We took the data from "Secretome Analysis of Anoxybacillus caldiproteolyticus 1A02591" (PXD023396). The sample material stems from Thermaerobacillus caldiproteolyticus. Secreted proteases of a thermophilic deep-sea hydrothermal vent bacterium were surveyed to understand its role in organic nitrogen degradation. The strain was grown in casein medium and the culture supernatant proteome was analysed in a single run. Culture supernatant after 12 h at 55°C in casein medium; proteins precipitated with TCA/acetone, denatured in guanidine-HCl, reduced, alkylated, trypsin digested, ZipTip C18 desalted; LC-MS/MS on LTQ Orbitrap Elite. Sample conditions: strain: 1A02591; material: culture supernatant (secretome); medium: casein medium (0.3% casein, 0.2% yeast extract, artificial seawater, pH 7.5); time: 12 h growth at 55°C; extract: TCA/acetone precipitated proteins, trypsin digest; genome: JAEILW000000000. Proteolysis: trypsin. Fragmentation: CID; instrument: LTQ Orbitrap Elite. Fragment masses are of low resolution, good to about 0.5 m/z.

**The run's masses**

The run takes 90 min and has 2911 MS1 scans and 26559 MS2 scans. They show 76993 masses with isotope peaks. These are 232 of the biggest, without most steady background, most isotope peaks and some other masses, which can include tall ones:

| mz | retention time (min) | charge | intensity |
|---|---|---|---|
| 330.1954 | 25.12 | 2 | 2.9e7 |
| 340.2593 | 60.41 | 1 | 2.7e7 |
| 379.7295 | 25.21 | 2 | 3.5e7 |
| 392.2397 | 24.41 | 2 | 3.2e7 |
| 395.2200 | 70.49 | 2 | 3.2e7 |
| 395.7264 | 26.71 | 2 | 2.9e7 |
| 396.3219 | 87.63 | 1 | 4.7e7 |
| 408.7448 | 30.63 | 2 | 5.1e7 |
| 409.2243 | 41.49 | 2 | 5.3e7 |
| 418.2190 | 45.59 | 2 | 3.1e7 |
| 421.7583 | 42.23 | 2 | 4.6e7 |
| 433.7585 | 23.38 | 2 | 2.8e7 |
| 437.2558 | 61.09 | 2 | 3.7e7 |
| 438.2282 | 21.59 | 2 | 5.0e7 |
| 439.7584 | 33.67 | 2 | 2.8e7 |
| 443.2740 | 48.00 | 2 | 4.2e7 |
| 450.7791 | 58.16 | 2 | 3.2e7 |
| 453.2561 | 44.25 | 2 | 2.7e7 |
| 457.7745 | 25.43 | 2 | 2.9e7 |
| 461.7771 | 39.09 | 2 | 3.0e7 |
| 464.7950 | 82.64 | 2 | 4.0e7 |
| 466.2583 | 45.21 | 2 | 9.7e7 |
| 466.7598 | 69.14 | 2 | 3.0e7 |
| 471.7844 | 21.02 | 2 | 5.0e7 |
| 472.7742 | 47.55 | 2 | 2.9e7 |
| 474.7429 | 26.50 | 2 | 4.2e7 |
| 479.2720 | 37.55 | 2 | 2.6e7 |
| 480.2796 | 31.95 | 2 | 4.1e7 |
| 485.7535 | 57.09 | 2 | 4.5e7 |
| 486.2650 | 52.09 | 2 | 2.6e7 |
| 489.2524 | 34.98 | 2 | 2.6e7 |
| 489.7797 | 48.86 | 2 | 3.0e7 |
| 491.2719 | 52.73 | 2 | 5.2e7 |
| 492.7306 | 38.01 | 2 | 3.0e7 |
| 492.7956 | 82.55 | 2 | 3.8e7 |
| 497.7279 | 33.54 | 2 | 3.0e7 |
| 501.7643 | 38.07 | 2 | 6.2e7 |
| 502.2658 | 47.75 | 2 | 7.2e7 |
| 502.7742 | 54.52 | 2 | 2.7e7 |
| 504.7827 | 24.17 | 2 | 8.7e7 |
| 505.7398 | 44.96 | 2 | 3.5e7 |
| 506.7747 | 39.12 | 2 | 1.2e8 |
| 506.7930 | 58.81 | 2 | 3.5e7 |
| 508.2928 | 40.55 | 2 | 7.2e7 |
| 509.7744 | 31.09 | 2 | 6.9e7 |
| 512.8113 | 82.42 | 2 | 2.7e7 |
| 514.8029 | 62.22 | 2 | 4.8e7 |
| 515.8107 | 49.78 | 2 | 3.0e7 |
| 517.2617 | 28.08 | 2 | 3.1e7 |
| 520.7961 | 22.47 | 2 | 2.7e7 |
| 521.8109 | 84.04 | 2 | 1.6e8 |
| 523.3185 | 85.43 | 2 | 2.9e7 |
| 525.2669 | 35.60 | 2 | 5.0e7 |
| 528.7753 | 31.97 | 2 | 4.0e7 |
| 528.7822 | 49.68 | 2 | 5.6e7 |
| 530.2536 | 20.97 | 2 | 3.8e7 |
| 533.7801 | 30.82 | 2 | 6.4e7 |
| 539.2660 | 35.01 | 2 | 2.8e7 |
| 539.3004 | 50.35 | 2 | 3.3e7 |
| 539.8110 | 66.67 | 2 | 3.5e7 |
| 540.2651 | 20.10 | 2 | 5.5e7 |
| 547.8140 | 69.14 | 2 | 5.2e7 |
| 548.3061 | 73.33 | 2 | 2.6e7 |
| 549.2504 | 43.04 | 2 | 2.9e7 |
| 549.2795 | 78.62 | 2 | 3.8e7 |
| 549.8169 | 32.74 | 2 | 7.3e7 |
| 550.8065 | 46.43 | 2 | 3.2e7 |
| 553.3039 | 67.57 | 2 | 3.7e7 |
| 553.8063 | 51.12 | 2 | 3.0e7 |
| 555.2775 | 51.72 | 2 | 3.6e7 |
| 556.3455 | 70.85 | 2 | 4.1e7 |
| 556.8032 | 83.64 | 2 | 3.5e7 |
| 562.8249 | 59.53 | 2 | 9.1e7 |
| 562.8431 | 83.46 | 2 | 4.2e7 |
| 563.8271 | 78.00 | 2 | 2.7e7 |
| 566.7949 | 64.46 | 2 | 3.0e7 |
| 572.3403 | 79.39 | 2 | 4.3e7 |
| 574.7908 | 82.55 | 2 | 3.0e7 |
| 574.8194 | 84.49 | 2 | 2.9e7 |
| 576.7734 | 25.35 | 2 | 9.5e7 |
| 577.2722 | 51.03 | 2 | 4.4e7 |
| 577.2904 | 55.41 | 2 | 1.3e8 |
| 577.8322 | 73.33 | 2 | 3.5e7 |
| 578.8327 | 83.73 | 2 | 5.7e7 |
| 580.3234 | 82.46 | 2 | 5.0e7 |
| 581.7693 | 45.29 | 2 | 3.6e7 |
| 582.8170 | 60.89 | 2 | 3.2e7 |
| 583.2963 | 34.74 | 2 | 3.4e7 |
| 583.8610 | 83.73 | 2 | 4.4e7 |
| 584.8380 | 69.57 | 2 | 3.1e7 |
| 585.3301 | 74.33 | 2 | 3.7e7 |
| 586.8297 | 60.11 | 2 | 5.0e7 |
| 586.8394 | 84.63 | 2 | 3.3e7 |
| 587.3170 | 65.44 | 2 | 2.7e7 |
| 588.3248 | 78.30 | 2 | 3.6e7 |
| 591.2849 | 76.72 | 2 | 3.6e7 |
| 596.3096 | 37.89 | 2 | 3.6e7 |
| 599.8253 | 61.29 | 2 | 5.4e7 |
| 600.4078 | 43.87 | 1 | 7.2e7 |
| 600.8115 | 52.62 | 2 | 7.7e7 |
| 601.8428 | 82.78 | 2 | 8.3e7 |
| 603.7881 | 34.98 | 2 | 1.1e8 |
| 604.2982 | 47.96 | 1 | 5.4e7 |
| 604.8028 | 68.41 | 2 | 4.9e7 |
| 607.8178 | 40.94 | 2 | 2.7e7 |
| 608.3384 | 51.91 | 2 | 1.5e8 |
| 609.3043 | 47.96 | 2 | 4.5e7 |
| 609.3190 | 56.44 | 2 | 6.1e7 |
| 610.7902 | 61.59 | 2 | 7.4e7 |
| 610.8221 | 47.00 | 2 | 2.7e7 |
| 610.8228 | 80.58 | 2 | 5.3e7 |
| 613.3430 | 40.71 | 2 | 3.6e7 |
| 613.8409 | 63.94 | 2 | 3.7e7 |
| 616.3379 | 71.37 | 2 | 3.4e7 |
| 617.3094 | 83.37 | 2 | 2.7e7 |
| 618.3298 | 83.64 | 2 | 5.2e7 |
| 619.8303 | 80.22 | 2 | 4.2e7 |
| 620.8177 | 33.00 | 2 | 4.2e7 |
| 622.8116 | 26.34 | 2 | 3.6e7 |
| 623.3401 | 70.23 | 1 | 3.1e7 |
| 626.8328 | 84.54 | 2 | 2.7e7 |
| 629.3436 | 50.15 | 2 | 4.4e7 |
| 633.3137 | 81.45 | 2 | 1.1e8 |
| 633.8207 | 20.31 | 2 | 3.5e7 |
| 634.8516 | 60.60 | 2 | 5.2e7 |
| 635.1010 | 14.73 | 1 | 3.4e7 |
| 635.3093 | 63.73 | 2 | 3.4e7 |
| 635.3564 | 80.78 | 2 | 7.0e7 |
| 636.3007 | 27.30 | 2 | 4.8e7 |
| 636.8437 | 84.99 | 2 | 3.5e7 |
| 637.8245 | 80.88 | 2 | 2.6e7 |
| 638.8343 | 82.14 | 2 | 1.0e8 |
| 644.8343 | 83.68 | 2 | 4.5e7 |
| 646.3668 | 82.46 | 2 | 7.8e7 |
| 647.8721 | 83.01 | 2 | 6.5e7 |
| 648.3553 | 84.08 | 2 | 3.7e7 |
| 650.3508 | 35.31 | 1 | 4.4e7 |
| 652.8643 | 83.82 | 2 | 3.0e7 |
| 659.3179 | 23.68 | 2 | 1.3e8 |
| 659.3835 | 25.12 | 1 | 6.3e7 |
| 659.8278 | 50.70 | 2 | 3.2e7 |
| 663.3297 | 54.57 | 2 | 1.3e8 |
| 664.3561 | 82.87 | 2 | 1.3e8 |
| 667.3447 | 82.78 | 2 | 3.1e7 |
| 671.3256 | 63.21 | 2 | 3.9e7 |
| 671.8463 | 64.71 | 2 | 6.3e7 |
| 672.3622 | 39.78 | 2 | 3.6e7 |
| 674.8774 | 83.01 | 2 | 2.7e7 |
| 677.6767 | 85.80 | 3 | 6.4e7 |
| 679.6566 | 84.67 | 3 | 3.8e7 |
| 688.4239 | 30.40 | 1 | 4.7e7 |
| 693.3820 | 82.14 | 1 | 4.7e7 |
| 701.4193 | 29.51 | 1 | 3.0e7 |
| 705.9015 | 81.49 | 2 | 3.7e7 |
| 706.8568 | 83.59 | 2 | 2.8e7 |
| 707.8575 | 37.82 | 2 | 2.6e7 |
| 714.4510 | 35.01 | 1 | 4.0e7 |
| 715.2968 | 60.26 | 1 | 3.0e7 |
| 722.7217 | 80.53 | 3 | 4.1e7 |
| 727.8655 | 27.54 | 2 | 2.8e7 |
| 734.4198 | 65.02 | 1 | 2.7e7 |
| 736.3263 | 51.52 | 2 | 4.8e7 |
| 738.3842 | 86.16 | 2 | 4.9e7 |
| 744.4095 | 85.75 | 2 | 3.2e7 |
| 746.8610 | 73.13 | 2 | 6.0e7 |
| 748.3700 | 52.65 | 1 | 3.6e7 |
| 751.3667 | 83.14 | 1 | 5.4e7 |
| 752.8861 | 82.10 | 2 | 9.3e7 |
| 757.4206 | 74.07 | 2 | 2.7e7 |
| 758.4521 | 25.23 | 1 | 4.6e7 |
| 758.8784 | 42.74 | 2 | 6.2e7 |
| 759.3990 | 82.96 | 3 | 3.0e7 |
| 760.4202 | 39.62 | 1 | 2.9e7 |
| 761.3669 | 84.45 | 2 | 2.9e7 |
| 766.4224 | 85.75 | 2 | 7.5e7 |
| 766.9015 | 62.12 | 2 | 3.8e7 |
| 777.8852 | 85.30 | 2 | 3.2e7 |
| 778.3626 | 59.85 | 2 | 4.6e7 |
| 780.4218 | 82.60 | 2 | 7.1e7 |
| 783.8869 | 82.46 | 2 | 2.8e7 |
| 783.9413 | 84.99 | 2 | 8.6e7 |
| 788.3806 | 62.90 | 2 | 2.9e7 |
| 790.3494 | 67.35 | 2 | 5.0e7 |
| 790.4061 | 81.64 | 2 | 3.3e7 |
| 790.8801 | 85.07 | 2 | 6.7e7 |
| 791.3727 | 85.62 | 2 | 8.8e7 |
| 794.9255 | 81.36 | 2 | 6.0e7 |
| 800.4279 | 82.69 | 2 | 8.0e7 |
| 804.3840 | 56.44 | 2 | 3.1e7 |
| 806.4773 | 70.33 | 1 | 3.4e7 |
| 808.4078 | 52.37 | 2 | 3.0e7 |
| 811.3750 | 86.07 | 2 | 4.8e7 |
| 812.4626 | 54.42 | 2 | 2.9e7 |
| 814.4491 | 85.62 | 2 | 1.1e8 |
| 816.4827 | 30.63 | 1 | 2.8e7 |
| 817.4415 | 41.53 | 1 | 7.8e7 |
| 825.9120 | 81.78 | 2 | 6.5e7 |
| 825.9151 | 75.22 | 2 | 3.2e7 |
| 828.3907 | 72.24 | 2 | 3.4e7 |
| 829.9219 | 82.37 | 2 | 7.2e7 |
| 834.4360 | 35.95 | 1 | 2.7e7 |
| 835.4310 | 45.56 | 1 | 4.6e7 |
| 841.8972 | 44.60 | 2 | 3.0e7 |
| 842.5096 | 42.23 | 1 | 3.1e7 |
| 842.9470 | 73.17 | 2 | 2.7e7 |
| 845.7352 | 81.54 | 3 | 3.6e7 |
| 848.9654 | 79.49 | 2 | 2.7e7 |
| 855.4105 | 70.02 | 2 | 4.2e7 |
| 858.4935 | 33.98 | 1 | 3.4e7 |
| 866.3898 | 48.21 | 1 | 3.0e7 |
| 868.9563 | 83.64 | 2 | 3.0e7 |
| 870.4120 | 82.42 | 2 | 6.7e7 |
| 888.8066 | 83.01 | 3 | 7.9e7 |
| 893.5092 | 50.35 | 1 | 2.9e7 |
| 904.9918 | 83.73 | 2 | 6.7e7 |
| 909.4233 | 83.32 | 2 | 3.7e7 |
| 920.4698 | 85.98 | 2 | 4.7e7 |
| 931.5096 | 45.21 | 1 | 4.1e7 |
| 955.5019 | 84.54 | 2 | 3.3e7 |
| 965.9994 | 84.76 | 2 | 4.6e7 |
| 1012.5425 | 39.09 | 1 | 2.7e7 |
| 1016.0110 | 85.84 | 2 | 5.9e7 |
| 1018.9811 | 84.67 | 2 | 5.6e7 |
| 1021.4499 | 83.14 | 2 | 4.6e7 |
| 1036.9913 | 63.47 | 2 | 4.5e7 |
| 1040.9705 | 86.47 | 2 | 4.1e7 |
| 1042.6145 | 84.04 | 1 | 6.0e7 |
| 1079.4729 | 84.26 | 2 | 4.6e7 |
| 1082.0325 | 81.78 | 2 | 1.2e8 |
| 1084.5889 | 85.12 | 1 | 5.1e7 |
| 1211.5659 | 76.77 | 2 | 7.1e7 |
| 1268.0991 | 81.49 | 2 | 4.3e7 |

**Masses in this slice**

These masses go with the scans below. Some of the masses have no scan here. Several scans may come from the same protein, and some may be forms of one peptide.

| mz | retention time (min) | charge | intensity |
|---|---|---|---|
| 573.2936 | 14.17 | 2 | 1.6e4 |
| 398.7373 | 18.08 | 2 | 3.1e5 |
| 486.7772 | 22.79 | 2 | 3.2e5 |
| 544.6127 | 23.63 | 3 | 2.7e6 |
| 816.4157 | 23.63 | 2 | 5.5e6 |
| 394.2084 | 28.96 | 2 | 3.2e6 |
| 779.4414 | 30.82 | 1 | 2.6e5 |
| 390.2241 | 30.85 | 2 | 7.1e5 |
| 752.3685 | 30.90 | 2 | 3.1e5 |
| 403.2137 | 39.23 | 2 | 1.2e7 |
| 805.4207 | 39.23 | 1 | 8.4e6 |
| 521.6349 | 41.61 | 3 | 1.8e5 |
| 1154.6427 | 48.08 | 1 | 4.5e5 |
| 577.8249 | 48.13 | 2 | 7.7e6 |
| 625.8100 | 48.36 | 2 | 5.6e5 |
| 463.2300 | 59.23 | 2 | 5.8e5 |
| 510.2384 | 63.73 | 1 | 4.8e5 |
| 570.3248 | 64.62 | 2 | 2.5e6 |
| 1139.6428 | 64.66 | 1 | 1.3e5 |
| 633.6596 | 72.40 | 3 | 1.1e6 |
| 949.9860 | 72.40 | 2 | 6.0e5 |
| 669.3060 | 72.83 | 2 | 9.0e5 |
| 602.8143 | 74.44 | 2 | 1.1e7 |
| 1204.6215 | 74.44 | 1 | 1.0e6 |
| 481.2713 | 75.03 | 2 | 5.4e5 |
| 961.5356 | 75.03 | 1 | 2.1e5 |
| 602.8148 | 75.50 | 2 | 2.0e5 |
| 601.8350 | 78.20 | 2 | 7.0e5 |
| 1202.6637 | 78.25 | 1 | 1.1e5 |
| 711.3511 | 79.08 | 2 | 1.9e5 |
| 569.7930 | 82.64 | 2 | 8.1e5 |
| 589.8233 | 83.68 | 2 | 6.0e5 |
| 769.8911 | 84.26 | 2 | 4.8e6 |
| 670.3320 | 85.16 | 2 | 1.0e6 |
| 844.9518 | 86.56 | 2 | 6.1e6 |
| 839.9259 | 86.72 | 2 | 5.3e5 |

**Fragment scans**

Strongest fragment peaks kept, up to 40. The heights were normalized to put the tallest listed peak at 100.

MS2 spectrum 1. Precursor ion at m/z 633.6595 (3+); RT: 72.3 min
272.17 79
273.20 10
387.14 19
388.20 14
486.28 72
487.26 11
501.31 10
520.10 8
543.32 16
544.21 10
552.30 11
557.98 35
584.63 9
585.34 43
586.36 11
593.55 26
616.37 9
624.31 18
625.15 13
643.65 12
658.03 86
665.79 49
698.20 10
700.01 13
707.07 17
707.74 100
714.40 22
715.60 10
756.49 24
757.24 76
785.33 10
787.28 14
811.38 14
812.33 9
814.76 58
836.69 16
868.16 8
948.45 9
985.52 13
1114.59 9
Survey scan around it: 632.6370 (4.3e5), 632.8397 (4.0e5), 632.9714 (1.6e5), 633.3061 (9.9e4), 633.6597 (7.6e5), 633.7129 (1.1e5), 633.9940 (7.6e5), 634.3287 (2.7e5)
Assignment: AANMLADKGIEAEVVDPR
Confidence: very high, 99%
From: Pyruvate dehydrogenase E1 component beta subunit (HNR31_002865, A0A7W0BZX4, Thermaerobacillus caldiproteolyticus)
Explained peaks:
272.17,y2
387.14,y3
486.28,y4
487.26,y4 13C
501.31,b5
557.98,b11 2+
585.34,y5
586.36,y5 13C
593.55,b12 2+
658.03,b13 2+
700.01,y13 2+
707.74,b14 2+
714.40,y6
715.60,y6 13C
756.49,y14 2+
757.24,b15 2+
785.33,y7
814.76,b16 2+
985.52,b10
1114.59,b11

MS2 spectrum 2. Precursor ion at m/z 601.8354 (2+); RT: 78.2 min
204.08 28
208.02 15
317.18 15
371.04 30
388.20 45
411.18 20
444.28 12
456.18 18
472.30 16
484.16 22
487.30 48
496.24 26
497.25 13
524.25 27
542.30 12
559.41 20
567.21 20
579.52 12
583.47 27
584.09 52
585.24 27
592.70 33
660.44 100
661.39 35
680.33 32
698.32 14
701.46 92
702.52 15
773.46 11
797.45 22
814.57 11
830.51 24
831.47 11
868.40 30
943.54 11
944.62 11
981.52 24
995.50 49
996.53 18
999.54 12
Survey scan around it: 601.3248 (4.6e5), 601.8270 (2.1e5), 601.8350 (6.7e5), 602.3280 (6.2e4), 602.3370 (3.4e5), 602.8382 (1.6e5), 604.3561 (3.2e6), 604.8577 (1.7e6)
Assignment: EGSDLTIVAIGK
Confidence: very high, 99%
From: Pyruvate dehydrogenase E1 component beta subunit (HNR31_002865, A0A7W0BZX4, Thermaerobacillus caldiproteolyticus)
Explained peaks:
204.08,y2
317.18,y3
371.04,b4-H2O
388.20,y4
484.16,b5-H2O
487.30,y5
592.70,precursor-H2O 2+
698.32,b7-H2O
701.46,y7
702.52,y7 13C
797.45,b8-H2O or y8-NH3
814.57,y8
868.40,b9-H2O
981.52,b10-H2O
999.54,b10

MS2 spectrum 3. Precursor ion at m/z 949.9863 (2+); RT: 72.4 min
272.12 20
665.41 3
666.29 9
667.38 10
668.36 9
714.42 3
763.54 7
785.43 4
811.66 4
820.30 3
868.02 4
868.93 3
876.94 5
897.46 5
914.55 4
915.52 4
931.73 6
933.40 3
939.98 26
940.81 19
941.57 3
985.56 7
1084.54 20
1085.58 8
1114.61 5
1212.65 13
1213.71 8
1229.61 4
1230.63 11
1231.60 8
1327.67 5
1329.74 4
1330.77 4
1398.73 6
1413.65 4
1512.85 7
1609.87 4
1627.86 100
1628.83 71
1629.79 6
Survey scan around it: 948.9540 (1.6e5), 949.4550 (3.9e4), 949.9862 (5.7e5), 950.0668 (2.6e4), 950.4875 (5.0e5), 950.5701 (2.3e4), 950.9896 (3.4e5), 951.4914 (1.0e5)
Same neutral mass as scan 1, in a different charge state and at about the same time. The peaks in common include that scan's b10, b11, y2, y6 and y7.
Assignment: AANMLADKGIEAEVVDPR
Confidence: very high, 99%
From: Pyruvate dehydrogenase E1 component beta subunit (HNR31_002865, A0A7W0BZX4, Thermaerobacillus caldiproteolyticus)
Explained peaks:
272.12,y2
714.42,y6
785.43,y7
897.46,y8-NH3
985.56,b10
1084.54,y10
1085.58,y10 13C
1114.61,b11
1212.65,y11
1213.71,y11 13C
1327.67,y12
1398.73,y13
1413.65,b14
1512.85,b15
1609.87,b16-H2O
1627.86,b16
1628.83,b16 13C

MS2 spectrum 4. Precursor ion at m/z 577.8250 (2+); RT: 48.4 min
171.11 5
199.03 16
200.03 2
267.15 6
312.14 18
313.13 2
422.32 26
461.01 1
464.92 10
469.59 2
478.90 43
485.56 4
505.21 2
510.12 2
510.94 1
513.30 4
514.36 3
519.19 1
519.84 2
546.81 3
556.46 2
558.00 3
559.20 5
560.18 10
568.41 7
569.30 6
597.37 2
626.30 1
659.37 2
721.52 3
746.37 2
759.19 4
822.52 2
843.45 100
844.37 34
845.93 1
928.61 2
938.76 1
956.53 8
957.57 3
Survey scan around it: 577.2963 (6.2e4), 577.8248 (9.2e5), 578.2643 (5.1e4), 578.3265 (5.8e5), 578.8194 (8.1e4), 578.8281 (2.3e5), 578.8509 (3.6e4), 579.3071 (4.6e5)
Assignment: VVIPSTPQDAK
Confidence: very high, 99%
From: Pyruvate dehydrogenase E1 component beta subunit (HNR31_002865, A0A7W0BZX4, Thermaerobacillus caldiproteolyticus)
Explained peaks:
171.11,a2
199.03,b2
312.14,b3
422.32,y8 2+
478.90,y9 2+
597.37,b6
746.37,y7
843.45,y8
844.37,y8 13C
956.53,y9
957.57,y9 13C

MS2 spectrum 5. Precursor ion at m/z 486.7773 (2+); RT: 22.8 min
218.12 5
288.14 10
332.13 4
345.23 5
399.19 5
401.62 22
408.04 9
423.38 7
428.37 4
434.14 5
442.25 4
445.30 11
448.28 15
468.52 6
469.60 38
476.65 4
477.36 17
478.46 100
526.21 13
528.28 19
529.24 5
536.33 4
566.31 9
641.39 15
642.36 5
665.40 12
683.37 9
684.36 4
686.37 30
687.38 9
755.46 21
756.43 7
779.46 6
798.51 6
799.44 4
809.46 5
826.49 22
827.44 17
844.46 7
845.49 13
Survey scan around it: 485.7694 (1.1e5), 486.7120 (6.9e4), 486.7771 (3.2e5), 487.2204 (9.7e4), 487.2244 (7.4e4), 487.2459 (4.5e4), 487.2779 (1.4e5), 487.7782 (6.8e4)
Assignment: RIEEINAK
Confidence: very high, 99%
From: DNA polymerase III PolC-type (polC, A0A7W0BXV0, Thermaerobacillus caldiproteolyticus)
Explained peaks:
218.12,y2
288.14,y5 2+
332.13,y3
399.19,b3
428.37,y4-NH3
445.30,y4
528.28,b4
529.24,b4 13C
641.39,b5
642.36,b5 13C
686.37,y6-NH3
687.38,y6-NH3 13C
755.46,b6
756.43,b6 13C
809.46,b7-NH3
826.49,b7

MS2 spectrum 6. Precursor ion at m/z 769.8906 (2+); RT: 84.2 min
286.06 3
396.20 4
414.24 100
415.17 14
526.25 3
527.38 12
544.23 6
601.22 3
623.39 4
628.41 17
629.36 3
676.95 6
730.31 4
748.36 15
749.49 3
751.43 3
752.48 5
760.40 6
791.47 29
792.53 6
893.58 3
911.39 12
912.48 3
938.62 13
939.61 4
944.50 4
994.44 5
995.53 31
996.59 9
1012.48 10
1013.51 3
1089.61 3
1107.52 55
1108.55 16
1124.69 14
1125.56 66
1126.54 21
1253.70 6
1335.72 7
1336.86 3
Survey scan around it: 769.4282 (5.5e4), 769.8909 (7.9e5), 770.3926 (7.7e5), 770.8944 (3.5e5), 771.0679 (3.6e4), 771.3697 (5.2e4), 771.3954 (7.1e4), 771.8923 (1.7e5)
Assignment: GEVEEGFYTIPIGK
Confidence: very high, 99%
From: Pyruvate dehydrogenase E1 component beta subunit (HNR31_002865, A0A7W0BZX4, Thermaerobacillus caldiproteolyticus)
Explained peaks:
286.06,b3
414.24,y4
415.17,b4
526.25,b5-H2O
527.38,y5
544.23,b5
601.22,b6
628.41,y6
629.36,y6 13C
676.95,y12 2+
730.31,b7-H2O
748.36,b7
749.49,b7 13C
791.47,y7
792.53,y7 13C
911.39,b8
912.48,b8 13C
938.62,y8
939.61,y8 13C
994.44,b9-H2O
995.53,y9
996.59,y9 13C
1012.48,b9
1013.51,b9 13C
1107.52,b10-H2O
1108.55,b10-H2O 13C
1124.69,y10
1125.56,b10
1126.54,b10 13C
1253.70,y11

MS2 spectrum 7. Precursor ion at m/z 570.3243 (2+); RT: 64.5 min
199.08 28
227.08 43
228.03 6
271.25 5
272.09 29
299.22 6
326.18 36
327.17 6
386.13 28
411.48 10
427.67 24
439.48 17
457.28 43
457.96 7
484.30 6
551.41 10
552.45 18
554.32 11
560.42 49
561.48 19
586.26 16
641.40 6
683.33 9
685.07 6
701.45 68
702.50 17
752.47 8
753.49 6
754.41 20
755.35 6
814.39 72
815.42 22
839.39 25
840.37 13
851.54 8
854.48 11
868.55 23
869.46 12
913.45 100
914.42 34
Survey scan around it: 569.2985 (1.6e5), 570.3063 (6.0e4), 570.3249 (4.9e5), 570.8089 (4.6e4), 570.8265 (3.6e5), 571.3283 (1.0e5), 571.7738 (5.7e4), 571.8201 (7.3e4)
Assignment: LIVIDEANPR
Confidence: very high, 99%
From: Pyruvate dehydrogenase E1 component beta subunit (HNR31_002865, A0A7W0BZX4, Thermaerobacillus caldiproteolyticus)
Explained peaks:
199.08,a2
227.08,b2
272.09,y2
326.18,b3
386.13,y3
457.28,y4
554.32,b5
586.26,y5
683.33,b6
701.45,y6
702.50,y6 13C
754.41,b7
755.35,b7 13C
814.39,y7
815.42,y7 13C
868.55,b8
869.46,b8 13C
913.45,y8
914.42,y8 13C

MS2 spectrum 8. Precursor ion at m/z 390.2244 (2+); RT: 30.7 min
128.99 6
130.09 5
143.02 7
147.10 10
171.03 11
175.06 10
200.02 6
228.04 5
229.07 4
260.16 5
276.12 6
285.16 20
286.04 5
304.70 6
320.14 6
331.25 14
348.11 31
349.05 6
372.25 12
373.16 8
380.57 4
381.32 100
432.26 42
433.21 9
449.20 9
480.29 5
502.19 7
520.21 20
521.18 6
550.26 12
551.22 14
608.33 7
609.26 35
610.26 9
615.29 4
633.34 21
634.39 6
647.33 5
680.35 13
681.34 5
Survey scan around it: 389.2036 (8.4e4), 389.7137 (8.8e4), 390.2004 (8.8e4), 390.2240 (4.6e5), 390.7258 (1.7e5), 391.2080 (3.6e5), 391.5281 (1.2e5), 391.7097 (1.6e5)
Assignment: (-17.03)-QVHTALK
Confidence: high, 95%
From: Pyruvate dehydrogenase E1 component beta subunit (HNR31_002865, A0A7W0BZX4, Thermaerobacillus caldiproteolyticus)
Explained peaks:
128.99,y1-H2O
147.10,y1
260.16,y2
285.16,y5 2+
320.14,a3
331.25,y3
348.11,b3
381.32,precursor-H2O 2+
432.26,y4
433.21,y4 13C
449.20,b4
502.19,b5-H2O
520.21,b5
521.18,b5 13C
551.22,y5-H2O
615.29,b6-H2O
633.34,b6
634.39,b6 13C

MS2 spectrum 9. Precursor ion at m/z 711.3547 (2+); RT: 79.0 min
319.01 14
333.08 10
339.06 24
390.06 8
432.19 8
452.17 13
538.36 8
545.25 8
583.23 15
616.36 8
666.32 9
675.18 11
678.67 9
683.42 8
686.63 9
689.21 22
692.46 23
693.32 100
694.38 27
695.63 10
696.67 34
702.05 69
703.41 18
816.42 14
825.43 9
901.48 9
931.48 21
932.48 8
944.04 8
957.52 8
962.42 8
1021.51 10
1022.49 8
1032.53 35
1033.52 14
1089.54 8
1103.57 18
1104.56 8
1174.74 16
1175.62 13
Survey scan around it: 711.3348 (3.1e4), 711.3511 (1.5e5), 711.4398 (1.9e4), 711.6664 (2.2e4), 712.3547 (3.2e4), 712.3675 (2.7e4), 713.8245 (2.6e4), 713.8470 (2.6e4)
Assignment: C(+57.02)SAATDISALVADK
Confidence: high, 90%
From: Pyruvate dehydrogenase E1 component beta subunit (HNR31_002865, A0A7W0BZX4, Thermaerobacillus caldiproteolyticus)
Explained peaks:
319.01,b3
333.08,y3
390.06,b4
432.19,y4
545.25,y5
616.36,y6
702.05,precursor-H2O 2+
703.41,y7
816.42,y8
931.48,y9
932.48,y9 13C
962.42,a10
1032.53,y10
1033.52,y10 13C
1089.54,b11
1103.57,y11
1104.56,y11 13C
1174.74,y12
1175.62,y12 13C

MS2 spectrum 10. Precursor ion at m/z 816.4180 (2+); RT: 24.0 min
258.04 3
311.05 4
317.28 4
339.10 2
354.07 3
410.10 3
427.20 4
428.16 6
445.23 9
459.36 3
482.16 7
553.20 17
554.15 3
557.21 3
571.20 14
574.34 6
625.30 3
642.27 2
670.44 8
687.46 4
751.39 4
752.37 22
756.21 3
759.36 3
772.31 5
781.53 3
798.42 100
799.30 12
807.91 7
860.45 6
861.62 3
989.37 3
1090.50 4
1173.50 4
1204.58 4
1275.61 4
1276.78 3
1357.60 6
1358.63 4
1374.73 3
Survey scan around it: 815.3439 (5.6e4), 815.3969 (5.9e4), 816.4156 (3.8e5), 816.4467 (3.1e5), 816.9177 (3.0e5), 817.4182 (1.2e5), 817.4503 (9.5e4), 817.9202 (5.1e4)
Assignment: KEVANTETGQDAIQK
Confidence: very high, 99%
From: Large ribosomal subunit protein bL17 (rplQ, A0A7V9ZAB0, Thermaerobacillus caldiproteolyticus)
Explained peaks:
339.10,b3-H2O
410.10,b4-H2O
428.16,b4
459.36,y4
557.21,y5-NH3
574.34,y5
625.30,b6-H2O
670.44,b13-H2O 2+
752.37,y14 2+
759.36,y7
772.31,b7
860.45,y8
861.62,y8 13C
989.37,y9
1090.50,y10
1173.50,b11
1204.58,y11
1275.61,y12
1276.78,y12 13C
1374.73,y13

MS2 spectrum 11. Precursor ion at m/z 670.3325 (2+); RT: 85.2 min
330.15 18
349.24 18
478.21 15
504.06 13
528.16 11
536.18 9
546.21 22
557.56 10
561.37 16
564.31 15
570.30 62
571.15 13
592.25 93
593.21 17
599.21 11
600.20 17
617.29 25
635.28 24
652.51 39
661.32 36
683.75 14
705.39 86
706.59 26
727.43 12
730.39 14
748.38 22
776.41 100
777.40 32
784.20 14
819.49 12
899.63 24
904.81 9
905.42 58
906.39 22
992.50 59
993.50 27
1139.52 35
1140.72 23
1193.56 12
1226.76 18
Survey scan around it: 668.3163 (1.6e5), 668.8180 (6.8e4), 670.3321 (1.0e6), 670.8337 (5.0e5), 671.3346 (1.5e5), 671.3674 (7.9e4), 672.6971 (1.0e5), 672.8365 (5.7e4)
Assignment: ISFSEAINEAMK
Confidence: very high, 99%
From: Pyruvate dehydrogenase E1 component beta subunit (HNR31_002865, A0A7W0BZX4, Thermaerobacillus caldiproteolyticus)
Explained peaks:
330.15,b3-H2O
349.24,y3
478.21,y4
546.21,b5-H2O
564.31,b5
570.30,y10 2+
592.25,y5
593.21,y5 13C
617.29,b6-H2O
635.28,b6
661.32,precursor-H2O 2+
705.39,y6
706.59,y6 13C
730.39,b7-H2O
748.38,b7
776.41,y7
777.40,y7 13C
905.42,y8
906.39,y8 13C
992.50,y9
993.50,y9 13C
1139.52,y10
1193.56,b11

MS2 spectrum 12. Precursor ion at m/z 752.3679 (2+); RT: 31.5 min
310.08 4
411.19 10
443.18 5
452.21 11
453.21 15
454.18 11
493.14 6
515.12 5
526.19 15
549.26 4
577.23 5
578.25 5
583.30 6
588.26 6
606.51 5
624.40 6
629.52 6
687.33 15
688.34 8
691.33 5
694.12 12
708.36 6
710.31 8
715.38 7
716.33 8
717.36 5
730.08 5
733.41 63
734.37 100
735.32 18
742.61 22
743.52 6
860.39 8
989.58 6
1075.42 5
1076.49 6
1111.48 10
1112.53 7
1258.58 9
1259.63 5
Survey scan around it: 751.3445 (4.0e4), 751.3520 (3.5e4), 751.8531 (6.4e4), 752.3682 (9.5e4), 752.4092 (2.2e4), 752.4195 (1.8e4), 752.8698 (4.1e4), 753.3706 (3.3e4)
Assignment: EVANTETGQDAIQK
Confidence: low, 60%
From: Large ribosomal subunit protein bL17 (rplQ, A0A7V9ZAB0, Thermaerobacillus caldiproteolyticus), if the peptide is right
Explained peaks:
515.12,b5
860.39,y8
989.58,y9
1258.58,y12-NH3
1259.63,y12-NH3 13C

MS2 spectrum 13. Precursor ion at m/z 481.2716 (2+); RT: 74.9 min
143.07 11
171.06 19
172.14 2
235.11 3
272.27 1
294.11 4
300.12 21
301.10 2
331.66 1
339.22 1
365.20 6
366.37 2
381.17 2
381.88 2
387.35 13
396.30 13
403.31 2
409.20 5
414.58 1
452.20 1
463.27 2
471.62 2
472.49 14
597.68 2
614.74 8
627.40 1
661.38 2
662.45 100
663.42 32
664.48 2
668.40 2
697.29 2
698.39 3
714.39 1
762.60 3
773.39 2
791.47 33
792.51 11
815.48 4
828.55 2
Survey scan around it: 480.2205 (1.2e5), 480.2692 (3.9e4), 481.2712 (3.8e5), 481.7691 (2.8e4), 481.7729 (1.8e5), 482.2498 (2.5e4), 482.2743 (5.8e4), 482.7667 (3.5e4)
Assignment: GLEPSLAFK
Confidence: very high, 99%
From: DNA polymerase III PolC-type (polC, A0A7W0BXV0, Thermaerobacillus caldiproteolyticus)
Explained peaks:
143.07,a2
171.06,b2
294.11,y2
300.12,b3
365.20,y3
366.37,y3 13C
387.35,y7-H2O 2+
396.30,y7 2+
472.49,precursor-H2O 2+
662.45,y6
663.42,y6 13C
791.47,y7
792.51,y7 13C
815.48,b8

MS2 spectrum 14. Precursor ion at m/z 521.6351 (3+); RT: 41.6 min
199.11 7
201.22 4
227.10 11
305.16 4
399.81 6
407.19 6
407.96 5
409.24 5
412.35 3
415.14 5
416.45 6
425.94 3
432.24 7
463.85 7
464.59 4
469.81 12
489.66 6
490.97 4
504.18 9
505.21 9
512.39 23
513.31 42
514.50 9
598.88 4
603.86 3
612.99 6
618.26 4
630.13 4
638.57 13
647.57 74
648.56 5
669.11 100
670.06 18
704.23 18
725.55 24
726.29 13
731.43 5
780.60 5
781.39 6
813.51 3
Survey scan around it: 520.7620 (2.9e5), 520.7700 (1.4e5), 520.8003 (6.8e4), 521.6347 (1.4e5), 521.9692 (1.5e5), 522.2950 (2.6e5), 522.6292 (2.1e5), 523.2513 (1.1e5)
Assignment: unidentified

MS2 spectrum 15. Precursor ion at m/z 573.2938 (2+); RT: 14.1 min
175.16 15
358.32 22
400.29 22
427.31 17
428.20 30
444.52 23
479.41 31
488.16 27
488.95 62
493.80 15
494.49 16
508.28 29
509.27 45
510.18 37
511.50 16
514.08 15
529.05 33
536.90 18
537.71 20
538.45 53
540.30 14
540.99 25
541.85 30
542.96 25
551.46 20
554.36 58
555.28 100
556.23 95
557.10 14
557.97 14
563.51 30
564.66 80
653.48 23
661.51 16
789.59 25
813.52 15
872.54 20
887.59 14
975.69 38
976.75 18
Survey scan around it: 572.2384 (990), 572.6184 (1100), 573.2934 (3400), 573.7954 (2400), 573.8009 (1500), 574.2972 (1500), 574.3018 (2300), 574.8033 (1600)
Assignment: AVADKKEEQGA
Confidence: moderate, 75%
From: Large ribosomal subunit protein uL10 (rplJ, A0A7W0C162, Thermaerobacillus caldiproteolyticus), if the peptide is right
Explained peaks:
488.16,y9 2+
529.05,b10 2+ or y10-H2O 2+
537.71,y10 2+
564.66,precursor-H2O 2+
661.51,y6
789.59,y7
975.69,y9
976.75,y9 13C

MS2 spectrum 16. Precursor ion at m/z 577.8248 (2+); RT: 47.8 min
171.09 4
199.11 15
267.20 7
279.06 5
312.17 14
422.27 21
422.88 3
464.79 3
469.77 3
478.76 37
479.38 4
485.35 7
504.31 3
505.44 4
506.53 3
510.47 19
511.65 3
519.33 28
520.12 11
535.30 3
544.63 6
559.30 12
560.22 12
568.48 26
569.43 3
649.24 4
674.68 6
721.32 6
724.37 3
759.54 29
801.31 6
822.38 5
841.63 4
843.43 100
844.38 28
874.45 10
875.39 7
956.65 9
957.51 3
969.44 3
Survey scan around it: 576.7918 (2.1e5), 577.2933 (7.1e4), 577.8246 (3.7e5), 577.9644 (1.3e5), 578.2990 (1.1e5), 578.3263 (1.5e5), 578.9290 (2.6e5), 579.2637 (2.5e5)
The same precursor as scan 4. The peaks in common include that scan's b2, b3, y8, y8 2+, y9 and y9 2+.
Assignment: VVIPSTPQDAK
Confidence: high, 90%
From: Pyruvate dehydrogenase E1 component beta subunit (HNR31_002865, A0A7W0BZX4, Thermaerobacillus caldiproteolyticus)
Explained peaks:
171.09,a2
199.11,b2
312.17,b3
422.27,y8 2+
478.76,y9 2+
519.33,y10-H2O 2+
822.38,b8
843.43,y8
844.38,y8 13C
956.65,y9
957.51,y9 13C

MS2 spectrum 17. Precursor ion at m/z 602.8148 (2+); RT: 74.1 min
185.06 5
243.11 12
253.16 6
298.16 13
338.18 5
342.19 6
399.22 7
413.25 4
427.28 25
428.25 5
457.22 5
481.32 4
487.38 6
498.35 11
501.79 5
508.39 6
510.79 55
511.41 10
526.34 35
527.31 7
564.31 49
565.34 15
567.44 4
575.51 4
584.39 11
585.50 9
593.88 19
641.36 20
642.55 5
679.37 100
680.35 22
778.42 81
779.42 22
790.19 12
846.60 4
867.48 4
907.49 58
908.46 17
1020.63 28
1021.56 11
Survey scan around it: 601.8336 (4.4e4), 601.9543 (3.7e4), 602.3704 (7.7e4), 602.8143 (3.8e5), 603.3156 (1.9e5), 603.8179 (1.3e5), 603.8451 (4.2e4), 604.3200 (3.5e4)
Assignment: ALLEVDPEYR
Confidence: very high, 99%
From: Small ribosomal subunit protein uS9 (rpsI, A0A7V9ZAD0, Thermaerobacillus caldiproteolyticus)
Explained peaks:
185.06,b2
298.16,b3
338.18,y2
399.22,a4
427.28,b4
428.25,b4 13C
498.35,a5
501.79,y8-H2O 2+
508.39,b5-H2O
510.79,y8 2+
526.34,b5
527.31,b5 13C
564.31,y4
565.34,y4 13C
567.44,y9 2+
593.88,precursor-H2O 2+
641.36,b6
642.55,b6 13C
679.37,y5
680.35,y5 13C
778.42,y6
779.42,y6 13C
867.48,b8
907.49,y7
908.46,y7 13C
1020.63,y8
1021.56,y8 13C

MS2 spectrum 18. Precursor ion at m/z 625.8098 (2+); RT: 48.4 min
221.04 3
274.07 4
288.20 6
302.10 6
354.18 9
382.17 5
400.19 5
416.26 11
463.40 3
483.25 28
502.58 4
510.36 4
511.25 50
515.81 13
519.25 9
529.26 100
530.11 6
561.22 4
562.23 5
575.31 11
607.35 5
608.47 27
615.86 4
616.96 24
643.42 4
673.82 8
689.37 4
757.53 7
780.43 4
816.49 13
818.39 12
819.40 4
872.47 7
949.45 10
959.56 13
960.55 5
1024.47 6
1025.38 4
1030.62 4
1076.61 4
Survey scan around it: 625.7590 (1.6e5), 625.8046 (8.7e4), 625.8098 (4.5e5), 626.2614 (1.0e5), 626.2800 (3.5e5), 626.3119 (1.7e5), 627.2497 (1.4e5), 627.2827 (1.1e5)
Assignment: GYASDNNLQLR
Confidence: very high, 99%
From: DNA polymerase III PolC-type (polC, A0A7W0BXV0, Thermaerobacillus caldiproteolyticus)
Explained peaks:
221.04,b2
274.07,b3-H2O
288.20,y2
416.26,y3
511.25,y4-H2O
515.81,y9 2+
529.26,y4
530.11,y4 13C
608.47,b6
616.96,precursor-H2O 2+
643.42,y5
757.53,y6
818.39,b8-NH3
819.40,b8-NH3 13C
872.47,y7
959.56,y8
960.55,y8 13C
1030.62,y9
1076.61,b10

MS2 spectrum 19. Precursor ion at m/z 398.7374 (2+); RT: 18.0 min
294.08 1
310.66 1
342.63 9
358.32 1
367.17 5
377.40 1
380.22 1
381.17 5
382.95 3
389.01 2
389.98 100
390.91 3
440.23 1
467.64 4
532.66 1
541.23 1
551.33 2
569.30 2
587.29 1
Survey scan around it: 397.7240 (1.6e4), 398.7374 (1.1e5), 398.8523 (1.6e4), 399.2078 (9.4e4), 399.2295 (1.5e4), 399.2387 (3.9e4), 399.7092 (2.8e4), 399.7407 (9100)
Assignment: no confident match

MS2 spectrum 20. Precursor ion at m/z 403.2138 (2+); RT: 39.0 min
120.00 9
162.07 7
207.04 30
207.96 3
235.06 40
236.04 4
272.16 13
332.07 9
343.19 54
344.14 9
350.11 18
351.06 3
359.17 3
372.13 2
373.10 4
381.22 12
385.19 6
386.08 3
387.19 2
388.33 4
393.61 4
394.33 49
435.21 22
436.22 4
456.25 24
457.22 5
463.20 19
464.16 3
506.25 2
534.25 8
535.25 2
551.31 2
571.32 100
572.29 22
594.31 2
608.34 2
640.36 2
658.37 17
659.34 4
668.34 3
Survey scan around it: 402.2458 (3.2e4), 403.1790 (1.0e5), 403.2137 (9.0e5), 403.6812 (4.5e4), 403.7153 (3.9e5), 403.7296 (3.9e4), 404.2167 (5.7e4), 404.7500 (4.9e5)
Assignment: FSDIAPR
Confidence: very high, 99%
From: Large ribosomal subunit protein bL17 (rplQ, A0A7V9ZAB0, Thermaerobacillus caldiproteolyticus)
Explained peaks:
207.04,a2
235.06,b2
272.16,y2
332.07,b3-H2O
343.19,y3
350.11,b3
351.06,b3 13C
394.33,precursor-H2O 2+
435.21,a4
456.25,y4
457.22,y4 13C
463.20,b4
464.16,b4 13C
534.25,b5
535.25,b5 13C
571.32,y5
572.29,y5 13C
640.36,y6-H2O
658.37,y6
659.34,y6 13C

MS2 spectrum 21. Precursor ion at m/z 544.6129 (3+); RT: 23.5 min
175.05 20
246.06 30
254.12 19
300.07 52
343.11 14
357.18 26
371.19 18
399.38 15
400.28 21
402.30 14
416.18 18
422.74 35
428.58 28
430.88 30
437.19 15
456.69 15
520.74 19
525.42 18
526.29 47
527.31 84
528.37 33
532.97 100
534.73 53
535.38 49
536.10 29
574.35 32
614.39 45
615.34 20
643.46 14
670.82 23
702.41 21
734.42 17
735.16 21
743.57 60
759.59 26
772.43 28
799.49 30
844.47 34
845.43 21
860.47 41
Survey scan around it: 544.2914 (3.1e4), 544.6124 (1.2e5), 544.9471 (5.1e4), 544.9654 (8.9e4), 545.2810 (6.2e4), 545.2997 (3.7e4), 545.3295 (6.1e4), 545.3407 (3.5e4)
The same neutral mass as scan 10, at another charge. Recurring here: scan 10's b7, y5 and y8.
Assignment: KEVANTETGQDAIQK
Confidence: very high, 99%
From: Large ribosomal subunit protein bL17 (rplQ, A0A7V9ZAB0, Thermaerobacillus caldiproteolyticus)
Explained peaks:
357.18,b3
371.19,y7-H2O 2+ or y3-NH3
400.28,a4
430.88,y8 2+
437.19,b8 2+
520.74,b10-H2O 2+
574.35,y5
643.46,b6
670.82,b13-NH3 2+ or b13-H2O 2+
702.41,y6
734.42,b14-H2O 2+
743.57,b14 2+
772.43,b7
860.47,y8

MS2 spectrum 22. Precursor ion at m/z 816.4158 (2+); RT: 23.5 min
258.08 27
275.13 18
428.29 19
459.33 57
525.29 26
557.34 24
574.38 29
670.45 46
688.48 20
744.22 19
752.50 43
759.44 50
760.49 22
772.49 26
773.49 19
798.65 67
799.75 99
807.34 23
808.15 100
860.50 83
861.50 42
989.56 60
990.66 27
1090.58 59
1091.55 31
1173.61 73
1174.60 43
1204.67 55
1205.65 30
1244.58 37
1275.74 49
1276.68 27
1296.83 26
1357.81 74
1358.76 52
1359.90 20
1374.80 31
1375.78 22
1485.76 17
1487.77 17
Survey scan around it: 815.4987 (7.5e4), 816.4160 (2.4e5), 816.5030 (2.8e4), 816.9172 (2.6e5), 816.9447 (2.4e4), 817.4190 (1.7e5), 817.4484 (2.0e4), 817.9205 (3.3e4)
The same neutral mass as scan 21, in a different charge state and at about the same time. Recurring here: that scan's b7, y5 and y8.
Assignment: KEVANTETGQDAIQK
Confidence: very high, 99%
From: Large ribosomal subunit protein bL17 (rplQ, A0A7V9ZAB0, Thermaerobacillus caldiproteolyticus)
Explained peaks:
258.08,b2
275.13,y2
428.29,b4
459.33,y4
525.29,b5-NH3
557.34,y5-NH3
574.38,y5
752.50,y14 2+
759.44,y7
760.49,y7 13C
772.49,b7
807.34,precursor-H2O 2+
860.50,y8
861.50,y8 13C
989.56,y9
990.66,y9 13C
1090.58,y10
1091.55,y10 13C
1173.61,b11
1174.60,b11 13C
1204.67,y11
1205.65,y11 13C
1244.58,b12
1275.74,y12
1276.68,y12 13C
1357.81,b13
1358.76,b13 13C
1374.80,y13
1375.78,y13 13C
1485.76,b14

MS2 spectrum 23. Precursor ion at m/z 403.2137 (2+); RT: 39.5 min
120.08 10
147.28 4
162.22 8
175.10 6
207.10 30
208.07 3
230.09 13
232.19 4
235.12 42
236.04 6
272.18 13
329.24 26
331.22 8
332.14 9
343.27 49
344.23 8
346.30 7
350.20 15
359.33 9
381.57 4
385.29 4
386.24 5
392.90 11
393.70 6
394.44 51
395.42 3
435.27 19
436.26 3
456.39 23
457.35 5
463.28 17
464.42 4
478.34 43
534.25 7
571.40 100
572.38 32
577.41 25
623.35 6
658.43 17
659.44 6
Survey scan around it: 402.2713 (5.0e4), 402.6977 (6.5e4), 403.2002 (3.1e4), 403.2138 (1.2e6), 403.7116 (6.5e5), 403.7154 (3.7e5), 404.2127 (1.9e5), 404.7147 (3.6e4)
Same precursor as scan 20. Shared peaks include that scan's b3, b4, b5, y2, y3, y4, y5 and y6.
Assignment: FSDIAPR
Confidence: very high, 99%
From: Large ribosomal subunit protein bL17 (rplQ, A0A7V9ZAB0, Thermaerobacillus caldiproteolyticus)
Explained peaks:
175.10,y1
207.10,a2
235.12,b2
272.18,y2
332.14,b3-H2O
343.27,y3
350.20,b3
394.44,precursor-H2O 2+
435.27,a4
456.39,y4
457.35,y4 13C
463.28,b4
464.42,b4 13C
534.25,b5
571.40,y5
572.38,y5 13C
658.43,y6
659.44,y6 13C

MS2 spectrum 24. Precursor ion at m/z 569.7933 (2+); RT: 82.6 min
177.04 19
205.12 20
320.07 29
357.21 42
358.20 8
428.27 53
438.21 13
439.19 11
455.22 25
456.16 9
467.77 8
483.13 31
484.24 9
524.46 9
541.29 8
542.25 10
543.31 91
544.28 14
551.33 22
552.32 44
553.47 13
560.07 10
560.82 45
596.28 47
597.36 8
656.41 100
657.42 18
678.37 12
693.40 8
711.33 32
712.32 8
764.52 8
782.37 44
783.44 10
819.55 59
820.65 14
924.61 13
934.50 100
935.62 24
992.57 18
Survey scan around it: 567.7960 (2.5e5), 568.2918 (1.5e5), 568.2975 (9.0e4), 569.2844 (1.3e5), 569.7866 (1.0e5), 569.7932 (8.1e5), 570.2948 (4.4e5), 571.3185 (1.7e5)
Assignment: GFDYLDAPIK
Confidence: very high, 99%
From: Pyruvate dehydrogenase E1 component beta subunit (HNR31_002865, A0A7W0BZX4, Thermaerobacillus caldiproteolyticus)
Explained peaks:
177.04,a2
205.12,b2
320.07,b3
357.21,y3
358.20,y3 13C
428.27,y4
455.22,a4
467.77,y8 2+
483.13,b4
484.24,b4 13C
541.29,y9 2+
543.31,y5
544.28,y5 13C
560.82,precursor-H2O 2+
596.28,b5
597.36,b5 13C
656.41,y6
657.42,y6 13C
693.40,b6-H2O
711.33,b6
712.32,b6 13C
764.52,b7-H2O
782.37,b7
783.44,b7 13C
819.55,y7
820.65,y7 13C
934.50,y8
935.62,y8 13C
992.57,b9

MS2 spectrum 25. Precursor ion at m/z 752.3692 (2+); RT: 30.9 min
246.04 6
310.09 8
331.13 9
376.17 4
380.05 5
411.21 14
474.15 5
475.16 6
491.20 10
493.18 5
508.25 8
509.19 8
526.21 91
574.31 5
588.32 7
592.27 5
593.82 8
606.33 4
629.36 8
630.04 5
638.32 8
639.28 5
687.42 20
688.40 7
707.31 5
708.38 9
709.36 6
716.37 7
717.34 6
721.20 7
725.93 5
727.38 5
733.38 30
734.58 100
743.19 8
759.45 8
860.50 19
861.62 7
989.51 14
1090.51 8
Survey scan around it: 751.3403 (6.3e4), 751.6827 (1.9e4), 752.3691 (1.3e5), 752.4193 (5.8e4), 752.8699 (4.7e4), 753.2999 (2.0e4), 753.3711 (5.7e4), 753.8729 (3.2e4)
Compared with scan 22, this peptide measures about 128.09 Da lighter. Shared peaks include that scan's y5, y7, y8, y9 and y10.
Assignment: EVANTETGQDAIQK
Confidence: very high, 99%
From: Large ribosomal subunit protein bL17 (rplQ, A0A7V9ZAB0, Thermaerobacillus caldiproteolyticus)
Explained peaks:
574.31,y5
593.82,y11-H2O 2+
638.32,y12 2+
727.38,b7-H2O
759.45,y7
860.50,y8
861.62,y8 13C
989.51,y9
1090.51,y10

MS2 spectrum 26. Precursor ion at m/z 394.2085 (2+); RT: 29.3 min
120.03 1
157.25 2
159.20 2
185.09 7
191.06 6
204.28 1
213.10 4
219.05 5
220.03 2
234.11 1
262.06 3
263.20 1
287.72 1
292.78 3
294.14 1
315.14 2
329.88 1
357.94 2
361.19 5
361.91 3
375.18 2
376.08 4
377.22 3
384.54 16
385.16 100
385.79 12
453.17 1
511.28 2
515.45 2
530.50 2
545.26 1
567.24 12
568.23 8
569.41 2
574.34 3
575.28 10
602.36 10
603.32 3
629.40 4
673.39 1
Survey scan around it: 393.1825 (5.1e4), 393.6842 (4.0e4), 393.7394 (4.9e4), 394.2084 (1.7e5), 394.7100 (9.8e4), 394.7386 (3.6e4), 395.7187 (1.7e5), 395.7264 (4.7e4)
Assignment: unknown

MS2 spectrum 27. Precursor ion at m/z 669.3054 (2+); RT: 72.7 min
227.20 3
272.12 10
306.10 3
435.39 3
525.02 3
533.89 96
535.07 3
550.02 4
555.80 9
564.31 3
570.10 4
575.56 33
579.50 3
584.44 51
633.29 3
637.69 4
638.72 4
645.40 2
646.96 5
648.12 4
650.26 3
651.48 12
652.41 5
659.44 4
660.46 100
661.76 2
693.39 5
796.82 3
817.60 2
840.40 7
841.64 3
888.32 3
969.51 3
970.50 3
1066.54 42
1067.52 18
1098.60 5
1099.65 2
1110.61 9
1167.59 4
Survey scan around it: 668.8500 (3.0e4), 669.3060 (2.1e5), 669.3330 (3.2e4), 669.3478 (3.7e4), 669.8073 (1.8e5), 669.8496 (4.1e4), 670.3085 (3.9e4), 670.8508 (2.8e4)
Assignment: GLTPEFEEEMR
Confidence: very high, 99%
From: DNA polymerase III PolC-type (polC, A0A7W0BXV0, Thermaerobacillus caldiproteolyticus)
Explained peaks:
272.12,b3
306.10,y2
435.39,y3
533.89,y8 2+
564.31,y4
575.56,y9-H2O 2+
584.44,y9 2+
645.40,b6
660.46,precursor-H2O 2+
693.39,y5
840.40,y6
969.51,y7
1066.54,y8
1067.52,y8 13C
1167.59,y9

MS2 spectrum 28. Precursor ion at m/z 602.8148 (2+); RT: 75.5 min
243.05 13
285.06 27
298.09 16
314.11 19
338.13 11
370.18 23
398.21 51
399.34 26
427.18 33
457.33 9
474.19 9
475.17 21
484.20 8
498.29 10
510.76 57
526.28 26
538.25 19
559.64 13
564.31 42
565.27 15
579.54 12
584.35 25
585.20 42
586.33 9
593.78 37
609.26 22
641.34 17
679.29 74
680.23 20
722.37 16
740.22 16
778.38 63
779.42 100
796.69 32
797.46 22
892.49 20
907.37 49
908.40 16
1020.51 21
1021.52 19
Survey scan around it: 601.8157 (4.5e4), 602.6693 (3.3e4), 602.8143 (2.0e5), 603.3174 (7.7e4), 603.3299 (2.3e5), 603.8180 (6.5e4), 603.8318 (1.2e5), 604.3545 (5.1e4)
The same precursor as scan 17. Shared peaks include scan 17's b6, y2, y4, y5, y6, y7, y8 and y8 2+.
Assignment: ALLEVDPEYR
Confidence: very high, 99%
From: Small ribosomal subunit protein uS9 (rpsI, A0A7V9ZAD0, Thermaerobacillus caldiproteolyticus)
Explained peaks:
298.09,b3
338.13,y2
427.18,b4
498.29,a5
510.76,y8 2+
526.28,b5
564.31,y4
565.27,y4 13C
593.78,precursor-H2O 2+
641.34,b6
679.29,y5
680.23,y5 13C
778.38,y6
907.37,y7
908.40,y7 13C
1020.51,y8

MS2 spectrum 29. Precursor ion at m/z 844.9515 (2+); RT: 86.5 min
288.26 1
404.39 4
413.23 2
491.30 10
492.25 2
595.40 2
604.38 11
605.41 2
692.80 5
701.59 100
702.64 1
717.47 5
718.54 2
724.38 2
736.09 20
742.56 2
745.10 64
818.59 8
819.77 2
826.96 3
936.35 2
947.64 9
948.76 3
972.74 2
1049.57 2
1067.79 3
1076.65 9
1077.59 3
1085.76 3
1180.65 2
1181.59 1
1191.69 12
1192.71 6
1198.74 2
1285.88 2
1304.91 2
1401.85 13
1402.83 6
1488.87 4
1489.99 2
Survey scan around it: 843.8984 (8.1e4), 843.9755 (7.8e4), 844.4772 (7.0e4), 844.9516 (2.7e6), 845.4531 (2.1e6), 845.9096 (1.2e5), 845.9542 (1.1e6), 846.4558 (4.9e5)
Assignment: SLSPLDEETILSSVAK
Confidence: very high, 99%
From: Pyruvate dehydrogenase E1 component beta subunit (HNR31_002865, A0A7W0BZX4, Thermaerobacillus caldiproteolyticus)
Explained peaks:
288.26,b3
404.39,y4
491.30,y5
492.25,y5 13C
595.40,b6-H2O
604.38,y6
605.41,y6 13C
701.59,y13 2+
717.47,y7
718.54,y7 13C
736.09,y14-H2O 2+
745.10,y14 2+
818.59,y8
819.77,y8 13C
947.64,y9
948.76,y9 13C
1076.65,y10
1077.59,y10 13C
1085.76,b10
1180.65,b11-H2O
1181.59,b11-H2O 13C
1191.69,y11
1192.71,y11 13C
1198.74,b11
1285.88,b12
1304.91,y12
1401.85,y13
1402.83,y13 13C
1488.87,y14
1489.99,y14 13C

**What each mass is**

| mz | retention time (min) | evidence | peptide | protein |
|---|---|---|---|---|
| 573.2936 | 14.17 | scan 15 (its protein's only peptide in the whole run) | AVADKKEEQGA (uncertain) | rplJ, if the peptide is right (rests on one peptide) |
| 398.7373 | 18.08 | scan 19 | unknown | - |
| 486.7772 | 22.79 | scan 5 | RIEEINAK | polC |
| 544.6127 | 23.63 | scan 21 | KEVANTETGQDAIQK | rplQ |
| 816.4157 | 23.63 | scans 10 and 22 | KEVANTETGQDAIQK | rplQ |
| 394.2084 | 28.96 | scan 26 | unknown | - |
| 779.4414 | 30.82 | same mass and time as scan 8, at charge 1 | (-17.03)-QVHTALK | Pyruvate dehydrogenase E1 component beta subunit (A0A7W0BZX4) |
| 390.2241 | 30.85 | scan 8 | (-17.03)-QVHTALK | Pyruvate dehydrogenase E1 component beta subunit (A0A7W0BZX4) |
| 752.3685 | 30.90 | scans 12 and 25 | EVANTETGQDAIQK | rplQ |
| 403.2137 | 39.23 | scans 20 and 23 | FSDIAPR | rplQ |
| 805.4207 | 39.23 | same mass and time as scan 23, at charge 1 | FSDIAPR | rplQ |
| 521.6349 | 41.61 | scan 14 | unknown | - |
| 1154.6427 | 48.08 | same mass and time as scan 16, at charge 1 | VVIPSTPQDAK | Pyruvate dehydrogenase E1 component beta subunit (A0A7W0BZX4) |
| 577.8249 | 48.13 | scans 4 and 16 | VVIPSTPQDAK | Pyruvate dehydrogenase E1 component beta subunit (A0A7W0BZX4) |
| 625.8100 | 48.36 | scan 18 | GYASDNNLQLR | polC |
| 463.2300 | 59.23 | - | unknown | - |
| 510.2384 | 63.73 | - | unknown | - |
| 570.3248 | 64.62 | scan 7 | LIVIDEANPR | Pyruvate dehydrogenase E1 component beta subunit (A0A7W0BZX4) |
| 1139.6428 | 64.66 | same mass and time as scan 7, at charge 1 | LIVIDEANPR | Pyruvate dehydrogenase E1 component beta subunit (A0A7W0BZX4) |
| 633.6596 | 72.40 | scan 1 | AANMLADKGIEAEVVDPR | Pyruvate dehydrogenase E1 component beta subunit (A0A7W0BZX4) |
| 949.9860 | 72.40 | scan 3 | AANMLADKGIEAEVVDPR | Pyruvate dehydrogenase E1 component beta subunit (A0A7W0BZX4) |
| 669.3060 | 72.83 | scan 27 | GLTPEFEEEMR | polC |
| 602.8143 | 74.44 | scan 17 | ALLEVDPEYR | rpsI |
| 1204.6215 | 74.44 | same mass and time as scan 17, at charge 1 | ALLEVDPEYR | rpsI |
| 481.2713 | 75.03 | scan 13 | GLEPSLAFK | polC |
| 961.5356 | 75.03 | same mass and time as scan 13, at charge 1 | GLEPSLAFK | polC |
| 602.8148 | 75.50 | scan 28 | ALLEVDPEYR | rpsI |
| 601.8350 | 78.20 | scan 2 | EGSDLTIVAIGK | Pyruvate dehydrogenase E1 component beta subunit (A0A7W0BZX4) |
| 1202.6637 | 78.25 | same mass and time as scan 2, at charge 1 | EGSDLTIVAIGK | Pyruvate dehydrogenase E1 component beta subunit (A0A7W0BZX4) |
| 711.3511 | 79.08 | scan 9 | C(+57.02)SAATDISALVADK | Pyruvate dehydrogenase E1 component beta subunit (A0A7W0BZX4) |
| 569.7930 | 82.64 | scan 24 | GFDYLDAPIK | Pyruvate dehydrogenase E1 component beta subunit (A0A7W0BZX4) |
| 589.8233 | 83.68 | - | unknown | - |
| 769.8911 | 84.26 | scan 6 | GEVEEGFYTIPIGK | Pyruvate dehydrogenase E1 component beta subunit (A0A7W0BZX4) |
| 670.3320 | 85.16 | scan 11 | ISFSEAINEAMK | Pyruvate dehydrogenase E1 component beta subunit (A0A7W0BZX4) |
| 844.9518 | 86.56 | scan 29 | SLSPLDEETILSSVAK | Pyruvate dehydrogenase E1 component beta subunit (A0A7W0BZX4) |
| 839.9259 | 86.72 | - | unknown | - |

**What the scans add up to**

- Scans 1, 2, 3, 4, 6, 7, 8, 9, 11, 16, 24 and 29: 10 peptides of Pyruvate dehydrogenase E1 component beta subunit (HNR31_002865, A0A7W0BZX4, Thermaerobacillus caldiproteolyticus). These scans cover residues 5-16, 158-168, 194-207, 213-265 and 269-302 of its 344 residues.
- Scans 5, 13, 18 and 27: 4 peptides of DNA polymerase III PolC-type (polC, A0A7W0BXV0, Thermaerobacillus caldiproteolyticus). These scans cover residues 1012-1022, 1217-1225, 1235-1245 and 1317-1324 of its 1437 residues.
- Scans 10, 20, 21, 22, 23 and 25: 3 peptides of Large ribosomal subunit protein bL17 (rplQ, A0A7V9ZAB0, Thermaerobacillus caldiproteolyticus). These scans cover residues 68-82 and 84-90 of its 120 residues. Scan 12 may belong here too.